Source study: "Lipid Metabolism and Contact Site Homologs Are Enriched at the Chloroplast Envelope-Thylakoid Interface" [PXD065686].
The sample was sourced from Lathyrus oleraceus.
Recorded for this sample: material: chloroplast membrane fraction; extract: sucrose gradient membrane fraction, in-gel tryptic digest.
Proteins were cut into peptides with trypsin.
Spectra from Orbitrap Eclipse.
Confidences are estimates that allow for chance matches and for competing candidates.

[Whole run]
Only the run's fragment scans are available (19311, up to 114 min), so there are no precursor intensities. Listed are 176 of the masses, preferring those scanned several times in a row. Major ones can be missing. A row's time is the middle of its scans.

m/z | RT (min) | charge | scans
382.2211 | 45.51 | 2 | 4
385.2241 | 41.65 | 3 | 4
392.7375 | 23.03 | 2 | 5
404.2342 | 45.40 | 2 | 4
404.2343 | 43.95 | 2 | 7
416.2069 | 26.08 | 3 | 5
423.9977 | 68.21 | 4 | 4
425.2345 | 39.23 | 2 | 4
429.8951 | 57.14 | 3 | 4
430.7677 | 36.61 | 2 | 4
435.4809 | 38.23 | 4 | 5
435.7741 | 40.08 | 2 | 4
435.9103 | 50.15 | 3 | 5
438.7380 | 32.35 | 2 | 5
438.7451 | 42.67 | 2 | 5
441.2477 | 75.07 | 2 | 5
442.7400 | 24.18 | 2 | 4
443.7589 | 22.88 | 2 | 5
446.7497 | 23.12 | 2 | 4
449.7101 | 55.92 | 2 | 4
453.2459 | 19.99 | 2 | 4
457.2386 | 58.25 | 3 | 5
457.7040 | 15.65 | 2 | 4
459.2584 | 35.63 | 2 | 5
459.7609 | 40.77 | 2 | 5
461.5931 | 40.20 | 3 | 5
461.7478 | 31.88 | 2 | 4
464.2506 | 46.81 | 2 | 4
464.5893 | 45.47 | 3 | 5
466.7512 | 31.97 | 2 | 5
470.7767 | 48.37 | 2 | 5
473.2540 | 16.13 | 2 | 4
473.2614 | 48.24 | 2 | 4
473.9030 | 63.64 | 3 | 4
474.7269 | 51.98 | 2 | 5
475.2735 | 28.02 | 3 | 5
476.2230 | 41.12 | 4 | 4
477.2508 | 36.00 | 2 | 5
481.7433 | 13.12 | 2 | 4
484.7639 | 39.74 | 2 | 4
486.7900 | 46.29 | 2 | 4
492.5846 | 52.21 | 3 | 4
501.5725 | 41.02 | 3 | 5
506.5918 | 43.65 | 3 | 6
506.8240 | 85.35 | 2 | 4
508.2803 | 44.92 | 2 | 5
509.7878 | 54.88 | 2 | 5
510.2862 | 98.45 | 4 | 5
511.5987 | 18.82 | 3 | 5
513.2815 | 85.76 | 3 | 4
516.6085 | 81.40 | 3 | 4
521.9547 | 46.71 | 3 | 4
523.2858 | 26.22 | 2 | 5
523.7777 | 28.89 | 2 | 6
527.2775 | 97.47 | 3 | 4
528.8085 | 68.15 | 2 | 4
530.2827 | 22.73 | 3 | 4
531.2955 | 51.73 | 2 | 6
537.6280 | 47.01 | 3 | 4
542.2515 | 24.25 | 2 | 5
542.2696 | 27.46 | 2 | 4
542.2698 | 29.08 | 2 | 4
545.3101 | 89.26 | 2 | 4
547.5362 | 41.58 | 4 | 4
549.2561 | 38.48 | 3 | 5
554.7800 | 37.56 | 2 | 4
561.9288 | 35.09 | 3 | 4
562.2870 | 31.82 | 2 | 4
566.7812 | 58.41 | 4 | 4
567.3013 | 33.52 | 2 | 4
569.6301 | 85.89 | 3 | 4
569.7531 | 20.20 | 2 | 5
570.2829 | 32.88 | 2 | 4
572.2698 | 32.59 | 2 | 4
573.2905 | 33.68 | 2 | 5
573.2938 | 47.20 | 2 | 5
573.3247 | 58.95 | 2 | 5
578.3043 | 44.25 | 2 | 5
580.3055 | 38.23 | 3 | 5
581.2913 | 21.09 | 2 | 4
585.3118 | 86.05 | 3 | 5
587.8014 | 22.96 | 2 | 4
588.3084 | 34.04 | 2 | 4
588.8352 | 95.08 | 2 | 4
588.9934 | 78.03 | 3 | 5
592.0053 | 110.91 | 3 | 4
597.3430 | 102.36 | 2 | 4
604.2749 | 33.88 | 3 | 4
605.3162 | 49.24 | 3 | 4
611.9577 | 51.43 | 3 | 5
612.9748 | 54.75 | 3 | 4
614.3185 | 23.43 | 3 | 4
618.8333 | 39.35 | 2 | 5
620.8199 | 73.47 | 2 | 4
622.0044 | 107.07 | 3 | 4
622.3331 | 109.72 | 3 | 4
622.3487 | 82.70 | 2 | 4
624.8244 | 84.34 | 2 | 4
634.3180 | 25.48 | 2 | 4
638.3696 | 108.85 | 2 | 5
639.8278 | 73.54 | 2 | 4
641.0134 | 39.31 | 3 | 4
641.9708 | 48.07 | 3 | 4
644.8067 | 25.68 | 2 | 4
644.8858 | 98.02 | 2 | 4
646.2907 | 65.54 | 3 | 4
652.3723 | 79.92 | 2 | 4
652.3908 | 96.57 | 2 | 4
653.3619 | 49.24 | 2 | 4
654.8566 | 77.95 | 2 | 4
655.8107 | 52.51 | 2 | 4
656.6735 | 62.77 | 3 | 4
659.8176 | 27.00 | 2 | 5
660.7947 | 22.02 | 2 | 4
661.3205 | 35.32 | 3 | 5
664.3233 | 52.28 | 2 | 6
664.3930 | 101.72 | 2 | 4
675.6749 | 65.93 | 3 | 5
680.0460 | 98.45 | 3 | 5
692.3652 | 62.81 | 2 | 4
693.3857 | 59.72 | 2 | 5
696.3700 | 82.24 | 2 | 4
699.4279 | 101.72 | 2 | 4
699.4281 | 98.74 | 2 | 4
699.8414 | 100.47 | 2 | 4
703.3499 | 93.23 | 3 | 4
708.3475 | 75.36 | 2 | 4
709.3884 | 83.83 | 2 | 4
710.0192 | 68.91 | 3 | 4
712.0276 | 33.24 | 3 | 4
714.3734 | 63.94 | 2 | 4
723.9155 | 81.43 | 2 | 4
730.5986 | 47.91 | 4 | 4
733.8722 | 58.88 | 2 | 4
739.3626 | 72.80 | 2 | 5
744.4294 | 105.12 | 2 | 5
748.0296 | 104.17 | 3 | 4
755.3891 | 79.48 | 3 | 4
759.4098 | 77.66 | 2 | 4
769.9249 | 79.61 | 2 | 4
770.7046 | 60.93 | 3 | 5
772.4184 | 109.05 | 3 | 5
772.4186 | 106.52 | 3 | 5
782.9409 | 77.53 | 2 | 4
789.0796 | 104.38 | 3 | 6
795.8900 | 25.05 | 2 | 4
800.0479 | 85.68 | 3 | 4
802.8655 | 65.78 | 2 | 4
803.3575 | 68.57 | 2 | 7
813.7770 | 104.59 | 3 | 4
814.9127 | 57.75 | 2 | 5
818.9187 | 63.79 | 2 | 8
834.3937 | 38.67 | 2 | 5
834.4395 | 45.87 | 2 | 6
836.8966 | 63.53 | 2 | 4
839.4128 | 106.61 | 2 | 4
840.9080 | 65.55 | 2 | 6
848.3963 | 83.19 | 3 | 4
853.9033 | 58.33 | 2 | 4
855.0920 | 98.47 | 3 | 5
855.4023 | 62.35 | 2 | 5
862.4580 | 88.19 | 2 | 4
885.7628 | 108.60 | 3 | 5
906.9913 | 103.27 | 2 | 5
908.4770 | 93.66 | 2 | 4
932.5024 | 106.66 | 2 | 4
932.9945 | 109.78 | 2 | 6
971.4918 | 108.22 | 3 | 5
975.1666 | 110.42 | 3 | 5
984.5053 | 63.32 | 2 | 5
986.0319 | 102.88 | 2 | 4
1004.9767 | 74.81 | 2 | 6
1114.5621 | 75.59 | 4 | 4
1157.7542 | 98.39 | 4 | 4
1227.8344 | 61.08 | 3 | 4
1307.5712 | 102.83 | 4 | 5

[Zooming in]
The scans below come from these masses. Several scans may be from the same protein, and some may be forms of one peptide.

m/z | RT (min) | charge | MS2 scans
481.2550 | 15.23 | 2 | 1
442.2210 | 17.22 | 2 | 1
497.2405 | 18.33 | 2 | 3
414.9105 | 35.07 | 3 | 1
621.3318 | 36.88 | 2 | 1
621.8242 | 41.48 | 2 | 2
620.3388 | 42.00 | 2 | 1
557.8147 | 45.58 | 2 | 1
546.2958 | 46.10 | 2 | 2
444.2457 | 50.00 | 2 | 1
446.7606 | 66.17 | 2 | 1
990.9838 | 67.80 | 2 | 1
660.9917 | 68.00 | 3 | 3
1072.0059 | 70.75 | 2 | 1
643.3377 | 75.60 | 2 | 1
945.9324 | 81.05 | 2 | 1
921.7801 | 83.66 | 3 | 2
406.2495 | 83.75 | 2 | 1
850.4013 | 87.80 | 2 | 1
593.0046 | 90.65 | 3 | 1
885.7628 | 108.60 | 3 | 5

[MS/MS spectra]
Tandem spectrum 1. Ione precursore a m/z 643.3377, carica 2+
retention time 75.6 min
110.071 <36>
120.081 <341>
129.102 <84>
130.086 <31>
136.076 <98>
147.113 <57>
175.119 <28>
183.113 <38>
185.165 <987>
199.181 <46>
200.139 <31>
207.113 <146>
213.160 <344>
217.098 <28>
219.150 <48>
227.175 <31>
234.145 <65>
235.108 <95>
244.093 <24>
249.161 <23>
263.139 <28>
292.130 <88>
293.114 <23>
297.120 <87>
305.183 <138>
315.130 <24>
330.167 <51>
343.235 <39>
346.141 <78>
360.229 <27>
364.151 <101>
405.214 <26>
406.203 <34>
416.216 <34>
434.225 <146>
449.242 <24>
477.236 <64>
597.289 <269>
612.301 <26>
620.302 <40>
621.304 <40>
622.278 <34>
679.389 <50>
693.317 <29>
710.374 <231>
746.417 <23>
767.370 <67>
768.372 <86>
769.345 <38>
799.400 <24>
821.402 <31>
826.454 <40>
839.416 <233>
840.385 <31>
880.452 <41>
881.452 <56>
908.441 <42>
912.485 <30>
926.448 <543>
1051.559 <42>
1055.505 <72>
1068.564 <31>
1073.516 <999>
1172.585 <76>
Peak assignments:
120.081,immonium F
129.102,y1-H2O
130.086,y1-NH3
136.076,immonium Y
147.113,y1
185.165,a2
207.113,int. FS-CO
213.160,b2
217.098,int. FS-H2O
234.145,y2
235.108,int. FS
293.114,int. YE
305.183,y3
330.167,int. SEL
346.141,int. FSE-H2O
360.229,b3
364.151,int. FSE
416.216,y4-H2O
434.225,y4
477.236,int. FSEL
597.289,y5
710.374,y6
821.402,y7-H2O
839.416,y7
908.441,y8-H2O
926.448,y8
1055.505,y9-H2O
1073.516,y9
1172.585,y10
Best hit: LVFSELYEASK
Est. probability: 99%
Other possibilities: none close
Protein: DNA-directed RNA polymerase subunit beta (rpoB, D5MAK7)

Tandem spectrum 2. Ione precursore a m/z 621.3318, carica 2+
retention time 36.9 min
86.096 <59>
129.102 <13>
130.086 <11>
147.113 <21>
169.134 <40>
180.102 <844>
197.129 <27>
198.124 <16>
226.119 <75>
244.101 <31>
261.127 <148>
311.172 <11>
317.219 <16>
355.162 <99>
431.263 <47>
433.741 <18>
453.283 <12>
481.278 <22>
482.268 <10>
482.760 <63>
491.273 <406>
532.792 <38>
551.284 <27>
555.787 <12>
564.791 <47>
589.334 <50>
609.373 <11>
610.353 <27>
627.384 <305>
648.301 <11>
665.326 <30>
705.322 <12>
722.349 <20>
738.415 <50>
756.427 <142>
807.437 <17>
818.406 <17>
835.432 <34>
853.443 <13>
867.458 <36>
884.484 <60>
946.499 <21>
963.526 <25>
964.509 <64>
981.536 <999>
Peak assignments:
86.096,immonium L/I
129.102,y1-H2O
130.086,y1-NH3
147.113,y1
197.129,b2-CH4SO
198.124,int. PQ-CO
226.119,int. PQ
261.127,b2
311.172,int. PVN
317.219,y3
355.162,int. PQE
431.263,y4
433.741,y8-H2O++
481.278,int. PVNGL
482.268,y9-H2O++
482.760,y9-NH3++
491.273,y9++
532.792,y10-CH4SO++
551.284,b5-CH4SO
555.787,y10-H2O++
564.791,y10++
589.334,precursor-CH4SO++
610.353,y6-NH3
627.384,y6
665.326,int. PQEPVN
738.415,y7-H2O
756.427,y7
867.458,y8-NH3
884.484,y8
963.526,y9-H2O
964.509,y9-NH3
981.536,y9
Best hit: IM[+15.9949]PQEPVNGLK
Est. probability: 99%
Other possibilities: none close
Protein: Beta-glucosidase-like sfr2 (KIW84_040807, A0A9D4X830)

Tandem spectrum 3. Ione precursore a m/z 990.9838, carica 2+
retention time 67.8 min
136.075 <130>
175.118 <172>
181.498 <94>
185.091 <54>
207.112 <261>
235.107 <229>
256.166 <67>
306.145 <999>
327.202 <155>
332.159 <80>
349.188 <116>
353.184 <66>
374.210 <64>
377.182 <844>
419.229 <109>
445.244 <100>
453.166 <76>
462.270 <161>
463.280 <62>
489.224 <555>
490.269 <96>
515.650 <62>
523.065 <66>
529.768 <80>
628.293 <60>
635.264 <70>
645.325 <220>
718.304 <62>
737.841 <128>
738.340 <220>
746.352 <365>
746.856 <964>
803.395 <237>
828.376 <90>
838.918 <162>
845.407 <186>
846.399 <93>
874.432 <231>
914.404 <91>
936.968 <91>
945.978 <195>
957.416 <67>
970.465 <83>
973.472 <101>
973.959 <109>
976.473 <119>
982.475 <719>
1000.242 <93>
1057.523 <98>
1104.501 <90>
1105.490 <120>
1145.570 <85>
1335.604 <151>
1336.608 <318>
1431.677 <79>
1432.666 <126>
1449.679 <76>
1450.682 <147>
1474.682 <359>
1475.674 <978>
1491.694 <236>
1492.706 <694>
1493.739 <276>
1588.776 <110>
Peak assignments:
136.075,immonium Y
175.118,y1
185.091,int. PS
207.112,a2
235.107,b2
256.166,int. AAL
306.145,b3
349.188,a4
377.182,b4
419.229,int. YAAL
462.270,a5
489.224,y4
490.269,b5
628.293,y5-NH3
645.325,y5
737.841,y13-NH3++
738.340,y13-NH3++ iso1
746.352,y13++
828.376,y7-NH3
845.407,y7
957.416,y8-NH3
982.475,precursor-NH3++
1104.501,y9-NH3
1474.682,y13-NH3
1491.694,y13
Best hit: AYAALPSSVFEAERPGC[+57.0215]R
Est. probability: 90%
Other possibilities: none close
Protein: Protein RETICULATA, chloroplastic (KIW84_034296, A0A9D4Y2F9)

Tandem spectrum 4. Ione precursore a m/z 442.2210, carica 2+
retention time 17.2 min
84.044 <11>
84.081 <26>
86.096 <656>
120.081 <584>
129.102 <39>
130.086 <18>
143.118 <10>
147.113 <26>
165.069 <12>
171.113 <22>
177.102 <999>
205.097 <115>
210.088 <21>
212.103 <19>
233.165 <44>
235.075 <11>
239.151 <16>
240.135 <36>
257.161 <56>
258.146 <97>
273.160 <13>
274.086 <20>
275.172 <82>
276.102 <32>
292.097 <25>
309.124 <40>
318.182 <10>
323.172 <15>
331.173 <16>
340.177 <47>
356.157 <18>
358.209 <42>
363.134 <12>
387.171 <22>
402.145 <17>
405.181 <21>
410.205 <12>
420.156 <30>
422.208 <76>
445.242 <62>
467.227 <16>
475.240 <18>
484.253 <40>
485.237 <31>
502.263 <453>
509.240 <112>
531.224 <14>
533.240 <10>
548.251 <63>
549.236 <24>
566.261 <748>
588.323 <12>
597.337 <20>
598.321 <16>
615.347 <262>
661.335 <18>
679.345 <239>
Peak assignments:
84.044,immonium Q-NH3
84.081,immonium K-NH3
86.096,immonium L/I
120.081,immonium F
129.102,y1-H2O
130.086,y1-NH3
143.118,int. IG-CO
147.113,y1
171.113,int. IG
177.102,a2
205.097,b2
235.075,int. SM[+15.9949]
257.161,y2-H2O
258.146,y2-NH3
274.086,int. GSM[+15.9949]-H2O
275.172,y2
276.102,int. M[+15.9949]Q
292.097,int. GSM[+15.9949]
318.182,b3
331.173,y6-H2O++
340.177,y6++
358.209,y3-CH4SO
363.134,int. SM[+15.9949]Q
405.181,y3-NH3
420.156,int. GSM[+15.9949]Q
422.208,y3
445.242,y4-CH4SO
502.263,y5-CH4SO
509.240,y4
548.251,y5-H2O
549.236,y5-NH3
566.261,y5
615.347,y6-CH4SO
661.335,y6-H2O
679.345,y6
Best hit: GFIGSM[+15.9949]QK
Est. probability: 99%
Other possibilities: none close
Protein: Protein RETICULATA, chloroplastic (KIW84_034296, A0A9D4Y2F9)

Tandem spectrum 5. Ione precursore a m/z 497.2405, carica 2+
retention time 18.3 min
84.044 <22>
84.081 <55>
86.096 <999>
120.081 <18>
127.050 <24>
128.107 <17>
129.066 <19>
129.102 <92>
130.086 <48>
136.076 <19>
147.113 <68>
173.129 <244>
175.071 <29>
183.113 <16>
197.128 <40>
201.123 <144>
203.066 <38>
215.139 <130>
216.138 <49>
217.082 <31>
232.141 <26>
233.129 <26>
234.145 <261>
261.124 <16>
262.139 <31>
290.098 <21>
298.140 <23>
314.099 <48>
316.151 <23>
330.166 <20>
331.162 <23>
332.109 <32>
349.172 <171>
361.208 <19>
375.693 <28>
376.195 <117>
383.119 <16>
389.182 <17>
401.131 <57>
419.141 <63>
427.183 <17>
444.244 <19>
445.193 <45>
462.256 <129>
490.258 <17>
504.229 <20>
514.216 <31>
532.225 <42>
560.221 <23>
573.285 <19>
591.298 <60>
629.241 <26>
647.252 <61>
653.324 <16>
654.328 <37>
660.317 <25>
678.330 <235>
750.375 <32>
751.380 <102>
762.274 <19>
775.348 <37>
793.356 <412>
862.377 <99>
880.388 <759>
Peak assignments:
84.044,immonium E-H2O
84.081,immonium K-NH3
86.096,immonium L/I
129.102,y1-H2O
130.086,y1-NH3
147.113,y1
173.129,a2
175.071,int. SD-CO
183.113,b2-H2O
201.123,b2
203.066,int. SD
217.082,int. SE
234.145,y2
290.098,int. SDS
298.140,b3-H2O
314.099,int. DSE-H2O
316.151,b3
330.166,int. SEL
331.162,y3-H2O
332.109,int. DSE
349.172,y3
419.141,int. SDSE
444.244,y4-H2O
445.193,int. DSEL
462.256,y4
504.229,a5
514.216,b5-H2O
532.225,b5
573.285,y5-H2O
591.298,y5
660.317,y6-H2O
678.330,y6
775.348,y7-H2O
793.356,y7
862.377,y8-H2O
880.388,y8
Best hit: ISDSELDSK
Est. probability: 99%
Other possibilities: none close
Protein: Protein RETICULATA, chloroplastic (KIW84_034296, A0A9D4Y2F9)

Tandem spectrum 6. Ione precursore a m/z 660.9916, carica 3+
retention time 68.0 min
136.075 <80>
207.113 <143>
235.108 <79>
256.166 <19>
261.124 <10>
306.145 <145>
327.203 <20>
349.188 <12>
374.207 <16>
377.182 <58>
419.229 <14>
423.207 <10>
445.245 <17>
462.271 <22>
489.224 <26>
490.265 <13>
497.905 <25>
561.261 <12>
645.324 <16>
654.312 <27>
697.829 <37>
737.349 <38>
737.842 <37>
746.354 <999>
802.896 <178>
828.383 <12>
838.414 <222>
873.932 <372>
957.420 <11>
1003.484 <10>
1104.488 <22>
Same neutral mass as scan 3, in a different charge state and at about the same time. The peaks in common include that scan's b2, b3, b4, b5, y4, y5 and y13++.
Peak assignments:
136.075,immonium Y
207.113,a2
235.108,b2
256.166,int. AAL
306.145,b3
349.188,a4
377.182,b4
419.229,int. YAAL
423.207,y7++
462.271,a5
489.224,y4
490.265,b5
561.261,y9++
645.324,y5
654.312,y11++
697.829,y12++
737.349,y13-H2O++
737.842,y13-NH3++
746.354,y13++
802.896,y14++
828.383,y7-NH3
838.414,y15++
873.932,y16++
957.420,y8-NH3
1104.488,y9-NH3
Best hit: AYAALPSSVFEAERPGC[+57.0215]R
Est. probability: 99%
Other possibilities: none close
Protein: Protein RETICULATA, chloroplastic (KIW84_034296, A0A9D4Y2F9)

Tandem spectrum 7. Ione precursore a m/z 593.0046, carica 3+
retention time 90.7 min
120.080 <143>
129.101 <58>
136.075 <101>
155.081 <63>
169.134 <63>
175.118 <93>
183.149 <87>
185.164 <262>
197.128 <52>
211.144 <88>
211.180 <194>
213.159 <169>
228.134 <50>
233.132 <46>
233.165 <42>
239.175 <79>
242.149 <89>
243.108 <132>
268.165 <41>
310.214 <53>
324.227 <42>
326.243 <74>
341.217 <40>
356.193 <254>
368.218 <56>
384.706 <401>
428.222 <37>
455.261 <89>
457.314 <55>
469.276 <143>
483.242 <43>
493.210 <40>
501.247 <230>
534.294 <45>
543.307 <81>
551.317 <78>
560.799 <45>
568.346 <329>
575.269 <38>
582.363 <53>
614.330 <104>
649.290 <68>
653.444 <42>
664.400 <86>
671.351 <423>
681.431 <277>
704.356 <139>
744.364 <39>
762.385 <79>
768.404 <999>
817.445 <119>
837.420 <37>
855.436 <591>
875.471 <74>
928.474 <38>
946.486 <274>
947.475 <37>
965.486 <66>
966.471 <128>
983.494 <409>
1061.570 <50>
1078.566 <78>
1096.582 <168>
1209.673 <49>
Peak assignments:
136.075,immonium Y
155.081,int. PG
175.118,y1
185.164,a2
213.159,b2
228.134,int. IN
242.149,int. QI
243.108,int. NQ
268.165,int. PGI
326.243,b3
356.193,int. INQ
384.706,y6++
428.222,y7++
455.261,int. VINQ
469.276,int. INQI
483.242,y8-H2O++
501.247,y3
551.317,b5-NH3
568.346,b5
614.330,y4
664.400,b6-NH3
671.351,y5
681.431,b6
768.404,y6
837.420,y7-H2O
855.436,y7
965.486,y8-H2O
966.471,y8-NH3
983.494,y8
1078.566,y9-H2O
1096.582,y9
1209.673,y10
Best hit: IVINQILQSPGIYYR
Est. probability: 99%
Other possibilities: none close
Protein: DNA-directed RNA polymerase subunit beta (rpoB, D5MAK7)

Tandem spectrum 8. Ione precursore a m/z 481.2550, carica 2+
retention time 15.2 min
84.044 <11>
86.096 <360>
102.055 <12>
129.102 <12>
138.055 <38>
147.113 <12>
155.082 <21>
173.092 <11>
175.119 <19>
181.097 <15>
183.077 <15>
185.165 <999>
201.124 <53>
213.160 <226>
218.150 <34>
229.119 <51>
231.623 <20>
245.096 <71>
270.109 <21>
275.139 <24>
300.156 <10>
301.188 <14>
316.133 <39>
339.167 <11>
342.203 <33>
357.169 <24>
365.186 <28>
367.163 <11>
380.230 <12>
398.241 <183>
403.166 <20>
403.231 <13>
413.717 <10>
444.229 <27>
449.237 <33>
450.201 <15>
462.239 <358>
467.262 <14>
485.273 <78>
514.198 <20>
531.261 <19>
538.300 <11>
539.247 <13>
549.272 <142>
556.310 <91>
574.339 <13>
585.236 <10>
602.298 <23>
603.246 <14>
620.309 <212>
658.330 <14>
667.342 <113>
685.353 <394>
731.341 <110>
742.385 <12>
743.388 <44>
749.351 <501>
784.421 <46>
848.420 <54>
Peak assignments:
84.044,immonium E-H2O
86.096,immonium L/I
102.055,immonium E
129.102,y1-H2O
147.113,y1
185.165,a2
201.124,y2-NH3
213.160,b2
218.150,y2
229.119,int. VE
231.623,y4++
245.096,int. PM[+15.9949]
275.139,y5++
300.156,int. VEA
301.188,y3-CH4SO
316.133,int. PM[+15.9949]A
342.203,b3
365.186,y3
398.241,y4-CH4SO
403.166,int. ASPM[+15.9949]
444.229,y4-H2O
462.239,y4
485.273,y5-CH4SO
531.261,y5-H2O
549.272,y5
556.310,y6-CH4SO
602.298,y6-H2O
620.309,y6
685.353,y7-CH4SO
731.341,y7-H2O
749.351,y7
784.421,y8-CH4SO
848.420,y8
Best hit: LVEASPM[+15.9949]AK
Est. probability: 99%
Other possibilities: none close
Protein: Protein RETICULATA, chloroplastic (KIW84_034296, A0A9D4Y2F9)

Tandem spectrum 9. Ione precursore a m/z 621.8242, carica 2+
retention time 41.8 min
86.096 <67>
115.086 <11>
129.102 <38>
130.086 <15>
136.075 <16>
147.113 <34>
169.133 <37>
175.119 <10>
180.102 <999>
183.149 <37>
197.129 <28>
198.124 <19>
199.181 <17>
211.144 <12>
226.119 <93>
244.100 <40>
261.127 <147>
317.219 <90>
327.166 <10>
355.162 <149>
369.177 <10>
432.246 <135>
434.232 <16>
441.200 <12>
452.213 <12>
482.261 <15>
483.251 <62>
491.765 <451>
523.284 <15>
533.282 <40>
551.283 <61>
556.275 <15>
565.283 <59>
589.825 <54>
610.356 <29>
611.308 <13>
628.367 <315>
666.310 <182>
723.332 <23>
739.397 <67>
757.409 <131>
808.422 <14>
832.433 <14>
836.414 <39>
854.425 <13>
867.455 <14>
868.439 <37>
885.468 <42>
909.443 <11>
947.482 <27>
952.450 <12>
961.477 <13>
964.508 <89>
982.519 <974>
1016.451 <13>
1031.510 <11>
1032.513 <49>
Against scan 2, this peptide measures about 0.98 Da heavier. Shared peaks include scan 2's b2, y1 and y3. Shifted by that mass: scan 2's y4 to 432.246, y6 to 628.367, y7 to 757.409, y8 to 885.468, y9 to 982.519.
Peak assignments:
86.096,immonium L/I
129.102,y1-H2O
130.086,y1-NH3
147.113,y1
197.129,b2-CH4SO
198.124,int. PQ-CO
226.119,int. PQ
261.127,b2
317.219,y3
355.162,int. PQE
369.177,int. PVN[+0.9840]G
432.246,y4
434.232,y8-H2O++
441.200,int. EPVN[+0.9840]
452.213,int. PQEP
482.261,int. PVN[+0.9840]GL
483.251,y9-NH3++
491.765,y9++
533.282,y10-CH4SO++
551.283,b5-CH4SO
556.275,y10-H2O++
565.283,y10++
589.825,precursor-CH4SO++
628.367,y6
666.310,int. PQEPVN[+0.9840]
739.397,y7-H2O
757.409,y7
867.455,y8-H2O
868.439,y8-NH3
885.468,y8
964.508,y9-H2O
982.519,y9
Best hit: IM[+15.9949]PQEPVN[+0.9840]GLK
Est. probability: 99%
Other possibilities: none close
Protein: Beta-glucosidase-like sfr2 (KIW84_040807, A0A9D4X830)

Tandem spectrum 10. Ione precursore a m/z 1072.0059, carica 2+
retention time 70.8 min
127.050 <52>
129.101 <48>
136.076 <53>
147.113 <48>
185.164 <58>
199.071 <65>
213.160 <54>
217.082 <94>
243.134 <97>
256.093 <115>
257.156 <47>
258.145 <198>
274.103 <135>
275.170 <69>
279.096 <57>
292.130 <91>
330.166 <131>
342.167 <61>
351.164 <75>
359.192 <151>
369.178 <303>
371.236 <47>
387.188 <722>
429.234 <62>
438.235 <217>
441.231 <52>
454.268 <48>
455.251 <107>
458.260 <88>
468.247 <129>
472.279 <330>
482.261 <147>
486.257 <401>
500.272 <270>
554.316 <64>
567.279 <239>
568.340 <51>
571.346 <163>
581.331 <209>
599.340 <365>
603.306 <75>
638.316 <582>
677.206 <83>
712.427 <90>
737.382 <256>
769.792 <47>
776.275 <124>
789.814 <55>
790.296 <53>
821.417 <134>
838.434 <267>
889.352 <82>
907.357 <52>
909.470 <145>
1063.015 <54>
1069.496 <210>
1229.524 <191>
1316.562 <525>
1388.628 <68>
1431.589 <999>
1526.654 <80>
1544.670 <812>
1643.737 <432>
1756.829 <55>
Peak assignments:
129.101,y1-H2O
136.076,immonium Y
147.113,y1
185.164,int. IV-CO
199.071,int. SE-H2O
213.160,int. IV
217.082,int. SE
243.134,int. EI
256.093,int. GSE-H2O
258.145,b3
274.103,int. GSE
275.170,y2
292.130,int. YQ
330.166,int. SEI
359.192,a4
369.178,b4-H2O
387.188,b4
429.234,int. SEIV
438.235,y3
472.279,a5
482.261,b5-H2O
500.272,b5
567.279,y4
571.346,a6
581.331,b6-H2O
599.340,b6
638.316,y5
712.427,b7
737.382,y6
838.434,y7
909.470,y8
1069.496,y9
1229.524,y10
1316.562,y11
1388.628,b13-H2O
1431.589,y12
1526.654,y13-H2O
1544.670,y13
1643.737,y14
1756.829,y15
Best hit: IGSEIVIDSC[+57.0215]C[+57.0215]ATVAEYQK
Est. probability: 99%
Other possibilities: none close
Protein: Protein RETICULATA, chloroplastic (KIW84_034296, A0A9D4Y2F9)

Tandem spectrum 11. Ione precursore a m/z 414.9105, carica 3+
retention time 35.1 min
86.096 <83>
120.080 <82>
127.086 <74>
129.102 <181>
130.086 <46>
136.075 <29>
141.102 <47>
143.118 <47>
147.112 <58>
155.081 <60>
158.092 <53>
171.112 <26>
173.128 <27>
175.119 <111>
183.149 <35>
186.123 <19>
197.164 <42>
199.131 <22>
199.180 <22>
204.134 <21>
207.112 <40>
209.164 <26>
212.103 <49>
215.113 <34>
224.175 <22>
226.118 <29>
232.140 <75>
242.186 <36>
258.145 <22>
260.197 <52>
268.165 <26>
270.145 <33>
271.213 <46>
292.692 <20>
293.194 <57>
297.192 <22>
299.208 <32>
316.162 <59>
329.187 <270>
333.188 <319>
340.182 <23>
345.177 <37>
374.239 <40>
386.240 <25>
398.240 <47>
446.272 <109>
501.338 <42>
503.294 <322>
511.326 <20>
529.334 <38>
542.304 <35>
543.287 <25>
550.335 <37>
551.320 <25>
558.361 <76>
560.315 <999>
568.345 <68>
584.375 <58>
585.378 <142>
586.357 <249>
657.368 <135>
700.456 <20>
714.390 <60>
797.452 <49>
Peak assignments:
86.096,immonium L/I
127.086,int. GP-CO
143.118,int. LG-CO
155.081,int. GP
158.092,y1-NH3
171.112,int. LG
175.119,y1
212.103,int. GPG
215.113,y2-NH3
224.175,b2-H2O
232.140,y2
242.186,b2
258.145,int. SLG
268.165,int. LGP
316.162,y3-NH3
329.187,y7++
333.188,y3
345.177,int. SSLG
398.240,b4-H2O
446.272,y4
501.338,a5
503.294,y5
511.326,b5-H2O
529.334,b5
542.304,y6-H2O
543.287,y6-NH3
558.361,a6
560.315,y6
568.345,b6-H2O
586.357,b6
657.368,y7
714.390,y8
797.452,b9
Best hit: KLSSLGPGGLTGR
Est. probability: 99%
Other possibilities: none close
Protein: DNA-directed RNA polymerase subunit beta (rpoB, D5MAK7)

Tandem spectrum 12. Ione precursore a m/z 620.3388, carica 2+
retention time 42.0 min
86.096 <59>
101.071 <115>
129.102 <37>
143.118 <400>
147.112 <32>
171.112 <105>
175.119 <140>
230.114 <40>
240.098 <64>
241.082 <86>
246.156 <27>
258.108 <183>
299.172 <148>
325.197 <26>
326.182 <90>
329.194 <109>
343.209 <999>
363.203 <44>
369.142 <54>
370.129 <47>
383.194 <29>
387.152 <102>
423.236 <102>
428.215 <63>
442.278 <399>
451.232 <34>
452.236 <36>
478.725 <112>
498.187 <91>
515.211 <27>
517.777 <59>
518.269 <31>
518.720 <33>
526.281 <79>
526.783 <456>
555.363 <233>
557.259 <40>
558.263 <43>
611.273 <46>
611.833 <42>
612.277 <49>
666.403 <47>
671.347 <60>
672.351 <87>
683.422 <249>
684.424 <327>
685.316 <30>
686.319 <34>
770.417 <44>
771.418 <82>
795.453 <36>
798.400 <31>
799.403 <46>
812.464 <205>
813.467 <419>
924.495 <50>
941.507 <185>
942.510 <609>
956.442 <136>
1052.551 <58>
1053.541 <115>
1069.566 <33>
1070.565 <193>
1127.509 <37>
Peak assignments:
86.096,immonium L/I
101.071,immonium Q
143.118,a2
171.112,b2
175.119,y1
230.114,int. QE-CO
240.098,int. QE-H2O
246.156,y2
258.108,int. QE
299.172,b3
325.197,y3-H2O
326.182,y3-NH3
343.209,y3
369.142,int. QEE-H2O
387.152,int. QEE
428.215,b4
442.278,y4
515.211,int. QEEQ
526.281,y9-H2O++
555.363,y5
557.259,b5
683.422,y6
685.316,b6
798.400,b7
812.464,y7
941.507,y8
1069.566,y9
Best hit: GIQEEQIVPAR
Est. probability: 99%
Other possibilities: none close
Protein: DNA-directed RNA polymerase subunit beta (rpoB, D5MAK7)

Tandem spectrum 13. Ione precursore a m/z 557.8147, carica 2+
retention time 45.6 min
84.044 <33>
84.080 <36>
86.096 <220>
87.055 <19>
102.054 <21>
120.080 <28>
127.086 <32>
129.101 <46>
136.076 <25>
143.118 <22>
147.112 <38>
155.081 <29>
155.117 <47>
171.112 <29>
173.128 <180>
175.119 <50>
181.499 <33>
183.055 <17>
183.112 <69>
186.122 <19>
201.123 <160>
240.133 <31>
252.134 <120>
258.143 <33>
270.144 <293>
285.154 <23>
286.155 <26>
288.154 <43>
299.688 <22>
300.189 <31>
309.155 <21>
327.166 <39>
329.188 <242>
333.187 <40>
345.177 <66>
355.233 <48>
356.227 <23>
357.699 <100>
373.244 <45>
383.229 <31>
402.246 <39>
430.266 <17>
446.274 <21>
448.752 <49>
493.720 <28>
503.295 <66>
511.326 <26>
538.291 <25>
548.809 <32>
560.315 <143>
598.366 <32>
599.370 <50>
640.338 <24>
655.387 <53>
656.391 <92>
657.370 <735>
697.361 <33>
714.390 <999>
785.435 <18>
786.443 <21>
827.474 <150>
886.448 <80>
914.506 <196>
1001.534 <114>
Compared with scan 11, this peptide measures about 128.09 Da lighter. Recurring here: that scan's y1, y3, y4, y5, y6, y7, y7++ and y8.
Peak assignments:
86.096,immonium L/I
127.086,int. GP-CO
155.081,int. GP
173.128,a2
175.119,y1
183.112,b2-H2O
201.123,b2
240.133,int. SLG-H2O
258.143,int. SLG
270.144,b3-H2O
288.154,b3
329.188,y7++
333.187,y3
345.177,int. SSLG
357.699,y8++
383.229,b4-H2O
446.274,y4
448.752,y10-H2O++
503.295,y5
548.809,precursor-H2O++
560.315,y6
640.338,y7-NH3
657.370,y7
697.361,y8-NH3
714.390,y8
827.474,y9
914.506,y10
1001.534,y11
Best hit: LSSLGPGGLTGR
Est. probability: 99%
Other possibilities: none close
Protein: DNA-directed RNA polymerase subunit beta (rpoB, D5MAK7)
Looks chimeric with: LGNVVEGNTEGPVVQR, 3+, precursor 556.63. Ions: b2 171.112, b3 285.154, y3 402.246, y5 598.366, y6 655.387

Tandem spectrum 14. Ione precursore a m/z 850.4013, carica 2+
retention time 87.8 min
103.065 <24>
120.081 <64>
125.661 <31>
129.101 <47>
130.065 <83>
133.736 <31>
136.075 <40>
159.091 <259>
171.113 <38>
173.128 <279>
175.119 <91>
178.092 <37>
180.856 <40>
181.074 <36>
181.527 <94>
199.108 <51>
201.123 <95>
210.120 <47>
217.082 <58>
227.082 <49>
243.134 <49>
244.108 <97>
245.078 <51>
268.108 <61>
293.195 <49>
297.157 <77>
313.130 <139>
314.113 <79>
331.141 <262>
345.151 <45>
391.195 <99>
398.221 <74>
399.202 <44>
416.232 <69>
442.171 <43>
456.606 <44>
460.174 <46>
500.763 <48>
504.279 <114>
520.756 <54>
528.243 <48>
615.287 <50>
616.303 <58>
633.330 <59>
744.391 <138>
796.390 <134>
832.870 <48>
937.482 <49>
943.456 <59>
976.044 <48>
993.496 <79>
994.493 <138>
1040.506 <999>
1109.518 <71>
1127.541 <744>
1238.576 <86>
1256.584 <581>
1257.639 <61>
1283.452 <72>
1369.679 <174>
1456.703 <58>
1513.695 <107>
Peak assignments:
120.081,immonium F
136.075,immonium Y
159.091,immonium W
173.128,int. SI-CO
175.119,y1
201.123,int. SI
217.082,int. ES
243.134,int. IE
244.108,b2
313.130,b3-H2O
331.141,b3
391.195,y3
504.279,y4
520.756,y8++
616.303,y5-NH3
633.330,y5
796.390,y6
943.456,y7
1040.506,y8
1109.518,y9-H2O
1127.541,y9
1238.576,y10-H2O
1256.584,y10
1369.679,y11
1456.703,y12
Best hit: WGSIESPFYEISER
Est. probability: 99%
Other possibilities: none close
Protein: DNA-directed RNA polymerase subunit beta (rpoB, D5MAK7)

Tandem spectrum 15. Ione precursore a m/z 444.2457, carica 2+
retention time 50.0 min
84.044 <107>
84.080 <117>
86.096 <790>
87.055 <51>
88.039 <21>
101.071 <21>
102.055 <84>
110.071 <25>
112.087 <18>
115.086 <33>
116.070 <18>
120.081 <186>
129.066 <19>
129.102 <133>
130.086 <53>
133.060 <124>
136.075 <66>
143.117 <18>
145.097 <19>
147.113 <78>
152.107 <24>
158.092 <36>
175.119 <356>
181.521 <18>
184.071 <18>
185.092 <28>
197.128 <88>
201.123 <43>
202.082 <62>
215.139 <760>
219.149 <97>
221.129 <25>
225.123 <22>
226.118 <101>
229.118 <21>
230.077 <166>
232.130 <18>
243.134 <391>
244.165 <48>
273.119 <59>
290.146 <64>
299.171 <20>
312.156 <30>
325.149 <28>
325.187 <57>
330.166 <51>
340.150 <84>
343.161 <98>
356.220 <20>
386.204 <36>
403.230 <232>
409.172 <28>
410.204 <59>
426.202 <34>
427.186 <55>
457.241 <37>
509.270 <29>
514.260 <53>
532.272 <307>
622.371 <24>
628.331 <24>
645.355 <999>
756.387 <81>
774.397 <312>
Peak assignments:
84.044,immonium E-H2O
86.096,immonium L/I
88.039,immonium D
102.055,immonium E
112.087,immonium R-NH3
158.092,y1-NH3
175.119,y1
201.123,int. ID-CO
215.139,a2
225.123,b2-H2O
229.118,int. ID
243.134,b2
273.119,y2-NH3
290.146,y2
356.220,b3
386.204,y3-NH3
403.230,y3
514.260,y4-H2O
532.272,y4
628.331,y5-NH3
645.355,y5
756.387,y6-H2O
774.397,y6
Best hit: LELEIDR
Est. probability: 95%
Other possibilities: none close
Protein: DNA-directed RNA polymerase subunit beta (rpoB, D5MAK7)

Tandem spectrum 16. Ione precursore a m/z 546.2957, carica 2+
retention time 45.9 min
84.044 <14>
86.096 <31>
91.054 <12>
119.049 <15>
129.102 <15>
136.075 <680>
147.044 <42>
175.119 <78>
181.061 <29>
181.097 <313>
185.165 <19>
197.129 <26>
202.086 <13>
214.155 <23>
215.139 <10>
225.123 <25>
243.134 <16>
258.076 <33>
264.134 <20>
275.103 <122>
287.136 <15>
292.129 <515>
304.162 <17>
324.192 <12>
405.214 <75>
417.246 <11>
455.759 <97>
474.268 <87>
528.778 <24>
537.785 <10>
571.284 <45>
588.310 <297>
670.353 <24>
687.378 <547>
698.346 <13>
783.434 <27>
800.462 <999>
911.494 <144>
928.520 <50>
Peak assignments:
84.044,immonium E-H2O
86.096,immonium L/I
136.075,immonium Y
175.119,y1
215.139,int. LE-CO
225.123,int. LE-H2O
243.134,int. LE
264.134,a2
275.103,b2-NH3
287.136,y2-NH3
292.129,b2
304.162,y2
405.214,b3
417.246,y3
455.759,y8-H2O++
474.268,y4
537.785,precursor-NH3++
571.284,y5-NH3
588.310,y5
670.353,y6-NH3
687.378,y6
783.434,y7-NH3
800.462,y7
911.494,y8-NH3
928.520,y8
Best hit: YQIVNGLER
Est. probability: 99%
Other possibilities: none close
Protein: Protein RETICULATA, chloroplastic (KIW84_034296, A0A9D4Y2F9)

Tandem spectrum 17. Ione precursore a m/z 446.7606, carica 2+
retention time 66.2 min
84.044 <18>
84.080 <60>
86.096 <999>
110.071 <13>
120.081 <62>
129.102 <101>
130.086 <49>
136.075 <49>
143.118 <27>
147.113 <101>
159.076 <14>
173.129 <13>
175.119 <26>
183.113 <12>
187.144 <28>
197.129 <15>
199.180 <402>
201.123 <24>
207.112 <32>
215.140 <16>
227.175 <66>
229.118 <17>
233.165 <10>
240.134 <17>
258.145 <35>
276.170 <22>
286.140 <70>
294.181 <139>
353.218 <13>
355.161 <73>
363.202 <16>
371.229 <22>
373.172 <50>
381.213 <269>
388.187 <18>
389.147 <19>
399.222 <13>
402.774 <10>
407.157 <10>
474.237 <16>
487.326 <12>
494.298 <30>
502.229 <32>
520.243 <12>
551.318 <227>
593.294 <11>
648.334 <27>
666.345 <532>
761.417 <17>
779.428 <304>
Peak assignments:
84.044,immonium E-H2O
84.080,immonium K-NH3
86.096,immonium L/I
129.102,y1-H2O
130.086,y1-NH3
136.075,immonium Y
147.113,y1
199.180,a2
227.175,b2
371.229,y3-H2O
381.213,y6-H2O++
389.147,int. YNE-H2O
407.157,int. YNE
520.243,int. IYNE
648.334,y5-H2O
666.345,y5
761.417,y6-H2O
779.428,y6
Best hit: LIYNELK
Est. probability: 30%
Other possibilities: none close
Protein: Acyl-activating enzyme 16 (KIW84_052949, A0A9D5AI35), if the peptide is right

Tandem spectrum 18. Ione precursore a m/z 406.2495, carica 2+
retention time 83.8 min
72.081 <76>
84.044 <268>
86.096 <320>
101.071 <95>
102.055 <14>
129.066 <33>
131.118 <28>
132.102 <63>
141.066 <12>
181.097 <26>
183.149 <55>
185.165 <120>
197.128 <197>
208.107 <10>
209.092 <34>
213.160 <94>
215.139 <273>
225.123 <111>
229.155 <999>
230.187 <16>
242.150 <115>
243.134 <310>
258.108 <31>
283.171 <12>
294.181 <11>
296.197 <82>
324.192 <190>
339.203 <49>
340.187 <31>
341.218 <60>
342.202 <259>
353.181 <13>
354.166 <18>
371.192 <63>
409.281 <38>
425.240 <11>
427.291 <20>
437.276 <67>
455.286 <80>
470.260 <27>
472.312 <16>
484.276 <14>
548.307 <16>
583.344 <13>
Peak assignments:
72.081,immonium V
84.044,immonium E-H2O
86.096,immonium L/I
101.071,immonium Q
102.055,a1
132.102,y1
185.165,int. LV-CO
213.160,int. LV
215.139,a2
225.123,b2-H2O
229.155,y2
242.150,int. LQ
243.134,b2
324.192,b3-H2O
339.203,y3-H2O
340.187,y3-NH3
341.218,int. VLQ
342.202,b3
427.291,a4
437.276,b4-H2O
455.286,b4
583.344,b5
Best hit: ELVLQPL
Est. probability: 99%
Other possibilities: none close
Protein: Beta-glucosidase-like sfr2 (KIW84_040807, A0A9D4X830)

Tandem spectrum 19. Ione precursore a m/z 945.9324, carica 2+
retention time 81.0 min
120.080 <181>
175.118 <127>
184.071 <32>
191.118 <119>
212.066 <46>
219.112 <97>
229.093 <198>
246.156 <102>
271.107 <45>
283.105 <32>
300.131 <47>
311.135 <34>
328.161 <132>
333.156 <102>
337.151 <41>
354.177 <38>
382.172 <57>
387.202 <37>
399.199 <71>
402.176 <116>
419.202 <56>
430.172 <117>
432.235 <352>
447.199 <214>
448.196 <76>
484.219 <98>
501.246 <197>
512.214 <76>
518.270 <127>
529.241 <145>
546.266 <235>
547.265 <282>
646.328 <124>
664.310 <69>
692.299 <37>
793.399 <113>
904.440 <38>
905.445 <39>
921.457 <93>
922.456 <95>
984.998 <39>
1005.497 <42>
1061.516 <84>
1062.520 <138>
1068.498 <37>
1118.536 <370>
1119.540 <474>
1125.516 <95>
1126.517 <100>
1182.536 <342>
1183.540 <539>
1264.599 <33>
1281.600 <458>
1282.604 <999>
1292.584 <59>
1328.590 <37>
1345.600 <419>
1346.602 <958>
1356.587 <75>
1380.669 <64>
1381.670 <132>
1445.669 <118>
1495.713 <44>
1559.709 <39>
Peak assignments:
120.080,immonium F
175.118,y1
191.118,a2
219.112,b2
246.156,y2
300.131,int. ANN
328.161,int. NNV
333.156,b3
399.199,int. ANNV
419.202,a4
430.172,b4-NH3
432.235,y3
447.199,b4
518.270,a5
529.241,b5-NH3
546.266,b5
547.265,y4
646.328,y5
692.299,b6-NH3
793.399,y6
921.457,y7
922.456,y7 iso1
1061.516,y9-CH4SO
1068.498,y8
1118.536,y10-CH4SO
1119.540,y10-CH4SO iso1
1125.516,y9
1126.517,y9 iso1
1182.536,y10
1281.600,y11-CH4SO
1345.600,y11
1380.669,y12-CH4SO
Best hit: FANNVYGGM[+15.9949]QFVDWAR
Est. probability: 99%
Other possibilities: none close
Protein: Protein RETICULATA, chloroplastic (KIW84_034296, A0A9D4Y2F9)

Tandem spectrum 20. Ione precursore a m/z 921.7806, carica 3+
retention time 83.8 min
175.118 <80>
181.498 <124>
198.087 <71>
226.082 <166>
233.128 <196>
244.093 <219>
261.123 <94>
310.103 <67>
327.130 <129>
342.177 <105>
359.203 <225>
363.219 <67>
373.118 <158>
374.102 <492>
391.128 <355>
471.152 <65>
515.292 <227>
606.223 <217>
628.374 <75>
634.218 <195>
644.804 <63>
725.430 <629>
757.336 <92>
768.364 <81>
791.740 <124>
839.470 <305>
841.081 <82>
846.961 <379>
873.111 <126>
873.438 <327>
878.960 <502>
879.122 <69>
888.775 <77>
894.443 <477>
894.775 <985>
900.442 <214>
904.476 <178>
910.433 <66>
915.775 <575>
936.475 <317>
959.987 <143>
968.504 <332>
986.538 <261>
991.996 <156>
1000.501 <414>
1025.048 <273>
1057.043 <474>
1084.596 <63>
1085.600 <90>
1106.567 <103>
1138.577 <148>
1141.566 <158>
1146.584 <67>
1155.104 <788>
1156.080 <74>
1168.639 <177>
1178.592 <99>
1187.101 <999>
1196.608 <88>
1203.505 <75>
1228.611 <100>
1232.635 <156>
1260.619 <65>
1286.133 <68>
Peak assignments:
175.118,y1
226.082,b2-H2O
233.128,int. PY-CO
244.093,b2
261.123,int. PY
327.130,b3-CH4SO
342.177,y3-NH3
359.203,y3
363.219,y7++
373.118,b3-H2O
374.102,b3-NH3
391.128,b3
471.152,b4-NH3
515.292,y5
628.374,y6
634.218,b5-NH3
725.430,y7
757.336,b13-H2O++
791.740,y21+++
839.470,y8
846.961,y16-CH4SO++
878.960,y16++
900.442,precursor-CH4SO+++
904.476,y17-CH4SO++
915.775,precursor-H2O+++
936.475,y17++
968.504,y18-CH4SO++
986.538,y9
991.996,y18-NH3++
1000.501,y18++
1025.048,y19-CH4SO++
1057.043,y19++
1085.600,y10
1138.577,y20++
1155.104,y21-CH4SO++
1168.639,y11-CH4SO
1178.592,y21-NH3++
1187.101,y21++
1203.505,b10-NH3
1232.635,y11
1260.619,y22++
Best hit: QDM[+15.9949]PYLQDGRPVDM[+15.9949]VFNPLGVPSR
Est. probability: 99%
Other possibilities: none close
Protein: DNA-directed RNA polymerase subunit beta (rpoB, D5MAK7)

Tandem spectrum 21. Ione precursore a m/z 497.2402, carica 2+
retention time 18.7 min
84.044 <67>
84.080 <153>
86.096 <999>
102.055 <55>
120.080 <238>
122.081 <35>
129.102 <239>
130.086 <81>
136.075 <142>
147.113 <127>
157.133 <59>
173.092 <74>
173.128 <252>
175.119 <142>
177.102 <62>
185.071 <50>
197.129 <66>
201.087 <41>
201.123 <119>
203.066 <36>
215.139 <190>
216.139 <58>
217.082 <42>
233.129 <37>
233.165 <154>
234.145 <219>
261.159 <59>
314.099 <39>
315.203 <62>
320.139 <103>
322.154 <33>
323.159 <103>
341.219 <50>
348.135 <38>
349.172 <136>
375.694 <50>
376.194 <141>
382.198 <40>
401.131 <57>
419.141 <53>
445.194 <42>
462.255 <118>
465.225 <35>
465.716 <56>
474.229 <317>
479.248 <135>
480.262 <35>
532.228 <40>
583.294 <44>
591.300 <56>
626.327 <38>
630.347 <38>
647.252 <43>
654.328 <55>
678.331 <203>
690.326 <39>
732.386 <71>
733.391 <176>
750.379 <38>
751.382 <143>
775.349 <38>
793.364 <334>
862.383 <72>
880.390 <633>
The same precursor as scan 5 and at about the same time. Recurring here: that scan's y1, y2, y3, y4, y5, y6, y7 and y8.
Peak assignments:
84.044,immonium E-H2O
84.080,immonium K-NH3
86.096,immonium L/I
102.055,immonium E
129.102,y1-H2O
130.086,y1-NH3
147.113,y1
173.128,a2
201.123,b2
203.066,int. SD
217.082,int. SE
234.145,y2
349.172,y3
419.141,int. SDSE
445.194,int. DSEL
462.255,y4
532.228,b5
591.300,y5
678.331,y6
775.349,y7-H2O
793.364,y7
862.383,y8-H2O
880.390,y8
Best hit: ISDSELDSK
Est. probability: 99%
Other possibilities: none close
Protein: Protein RETICULATA, chloroplastic (KIW84_034296, A0A9D4Y2F9)

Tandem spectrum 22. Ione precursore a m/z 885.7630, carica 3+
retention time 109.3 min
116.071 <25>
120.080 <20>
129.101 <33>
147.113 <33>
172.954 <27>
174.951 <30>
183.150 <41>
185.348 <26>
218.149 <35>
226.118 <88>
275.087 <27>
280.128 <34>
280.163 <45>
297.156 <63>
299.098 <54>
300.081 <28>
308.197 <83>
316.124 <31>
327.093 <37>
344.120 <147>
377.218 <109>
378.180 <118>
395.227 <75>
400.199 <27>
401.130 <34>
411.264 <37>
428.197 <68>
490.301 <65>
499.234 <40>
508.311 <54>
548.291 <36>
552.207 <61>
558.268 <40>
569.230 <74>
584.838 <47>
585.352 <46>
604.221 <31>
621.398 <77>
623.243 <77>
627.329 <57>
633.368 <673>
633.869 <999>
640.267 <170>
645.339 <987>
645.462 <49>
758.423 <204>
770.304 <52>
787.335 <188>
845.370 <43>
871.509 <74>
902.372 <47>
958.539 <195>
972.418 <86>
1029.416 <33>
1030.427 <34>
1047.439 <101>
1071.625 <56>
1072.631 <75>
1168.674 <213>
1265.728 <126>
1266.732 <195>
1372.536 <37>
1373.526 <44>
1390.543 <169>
Peak assignments: nothing assigned
Best hit: no confident match

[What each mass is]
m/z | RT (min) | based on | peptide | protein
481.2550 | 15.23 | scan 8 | LVEASPM[+15.9949]AK | Protein RETICULATA, chloroplastic (A0A9D4Y2F9)
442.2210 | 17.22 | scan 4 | GFIGSM[+15.9949]QK | Protein RETICULATA, chloroplastic (A0A9D4Y2F9)
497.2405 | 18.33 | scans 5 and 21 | ISDSELDSK | Protein RETICULATA, chloroplastic (A0A9D4Y2F9)
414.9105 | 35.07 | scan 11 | KLSSLGPGGLTGR | rpoB
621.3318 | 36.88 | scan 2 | IM[+15.9949]PQEPVNGLK | Beta-glucosidase-like sfr2 (A0A9D4X830)
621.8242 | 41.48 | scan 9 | IM[+15.9949]PQEPVN[+0.9840]GLK | Beta-glucosidase-like sfr2 (A0A9D4X830)
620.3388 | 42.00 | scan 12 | GIQEEQIVPAR | rpoB
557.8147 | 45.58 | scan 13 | LSSLGPGGLTGR | rpoB
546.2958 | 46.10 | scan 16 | YQIVNGLER | Protein RETICULATA, chloroplastic (A0A9D4Y2F9)
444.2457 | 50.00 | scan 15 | LELEIDR | rpoB
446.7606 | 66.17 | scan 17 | LIYNELK (only a guess) | Acyl-activating enzyme 16 (A0A9D5AI35), if the peptide is right
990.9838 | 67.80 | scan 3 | AYAALPSSVFEAERPGC[+57.0215]R | Protein RETICULATA, chloroplastic (A0A9D4Y2F9)
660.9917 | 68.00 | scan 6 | AYAALPSSVFEAERPGC[+57.0215]R | Protein RETICULATA, chloroplastic (A0A9D4Y2F9)
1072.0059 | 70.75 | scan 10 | IGSEIVIDSC[+57.0215]C[+57.0215]ATVAEYQK | Protein RETICULATA, chloroplastic (A0A9D4Y2F9)
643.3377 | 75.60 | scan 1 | LVFSELYEASK | rpoB
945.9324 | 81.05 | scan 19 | FANNVYGGM[+15.9949]QFVDWAR | Protein RETICULATA, chloroplastic (A0A9D4Y2F9)
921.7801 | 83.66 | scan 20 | QDM[+15.9949]PYLQDGRPVDM[+15.9949]VFNPLGVPSR | rpoB
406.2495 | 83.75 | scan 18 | ELVLQPL | Beta-glucosidase-like sfr2 (A0A9D4X830)
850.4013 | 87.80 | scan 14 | WGSIESPFYEISER | rpoB
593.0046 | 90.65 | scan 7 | IVINQILQSPGIYYR | rpoB
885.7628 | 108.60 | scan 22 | no label | -

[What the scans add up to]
- Scans 1, 7, 11, 12, 13, 14, 15 and 20: 8 peptides of DNA-directed RNA polymerase subunit beta (rpoB, D5MAK7). These scans cover residues 121-135, 158-164, 392-404, 447-460, 490-500, 837-860 and 899-909 of its 1070 residues.
- Scans 2, 9 and 18: 2 peptides of Beta-glucosidase-like sfr2 (KIW84_040807, A0A9D4X830). These scans cover residues 202-212 and 624-630 of its 630 residues.
- Scans 3, 4, 5, 6, 8, 10, 16, 19 and 21: 7 peptides of Protein RETICULATA, chloroplastic (KIW84_034296, A0A9D4Y2F9). These scans cover residues 106-114, 235-253, 297-322, 395-412 and 427-442 of its 447 residues.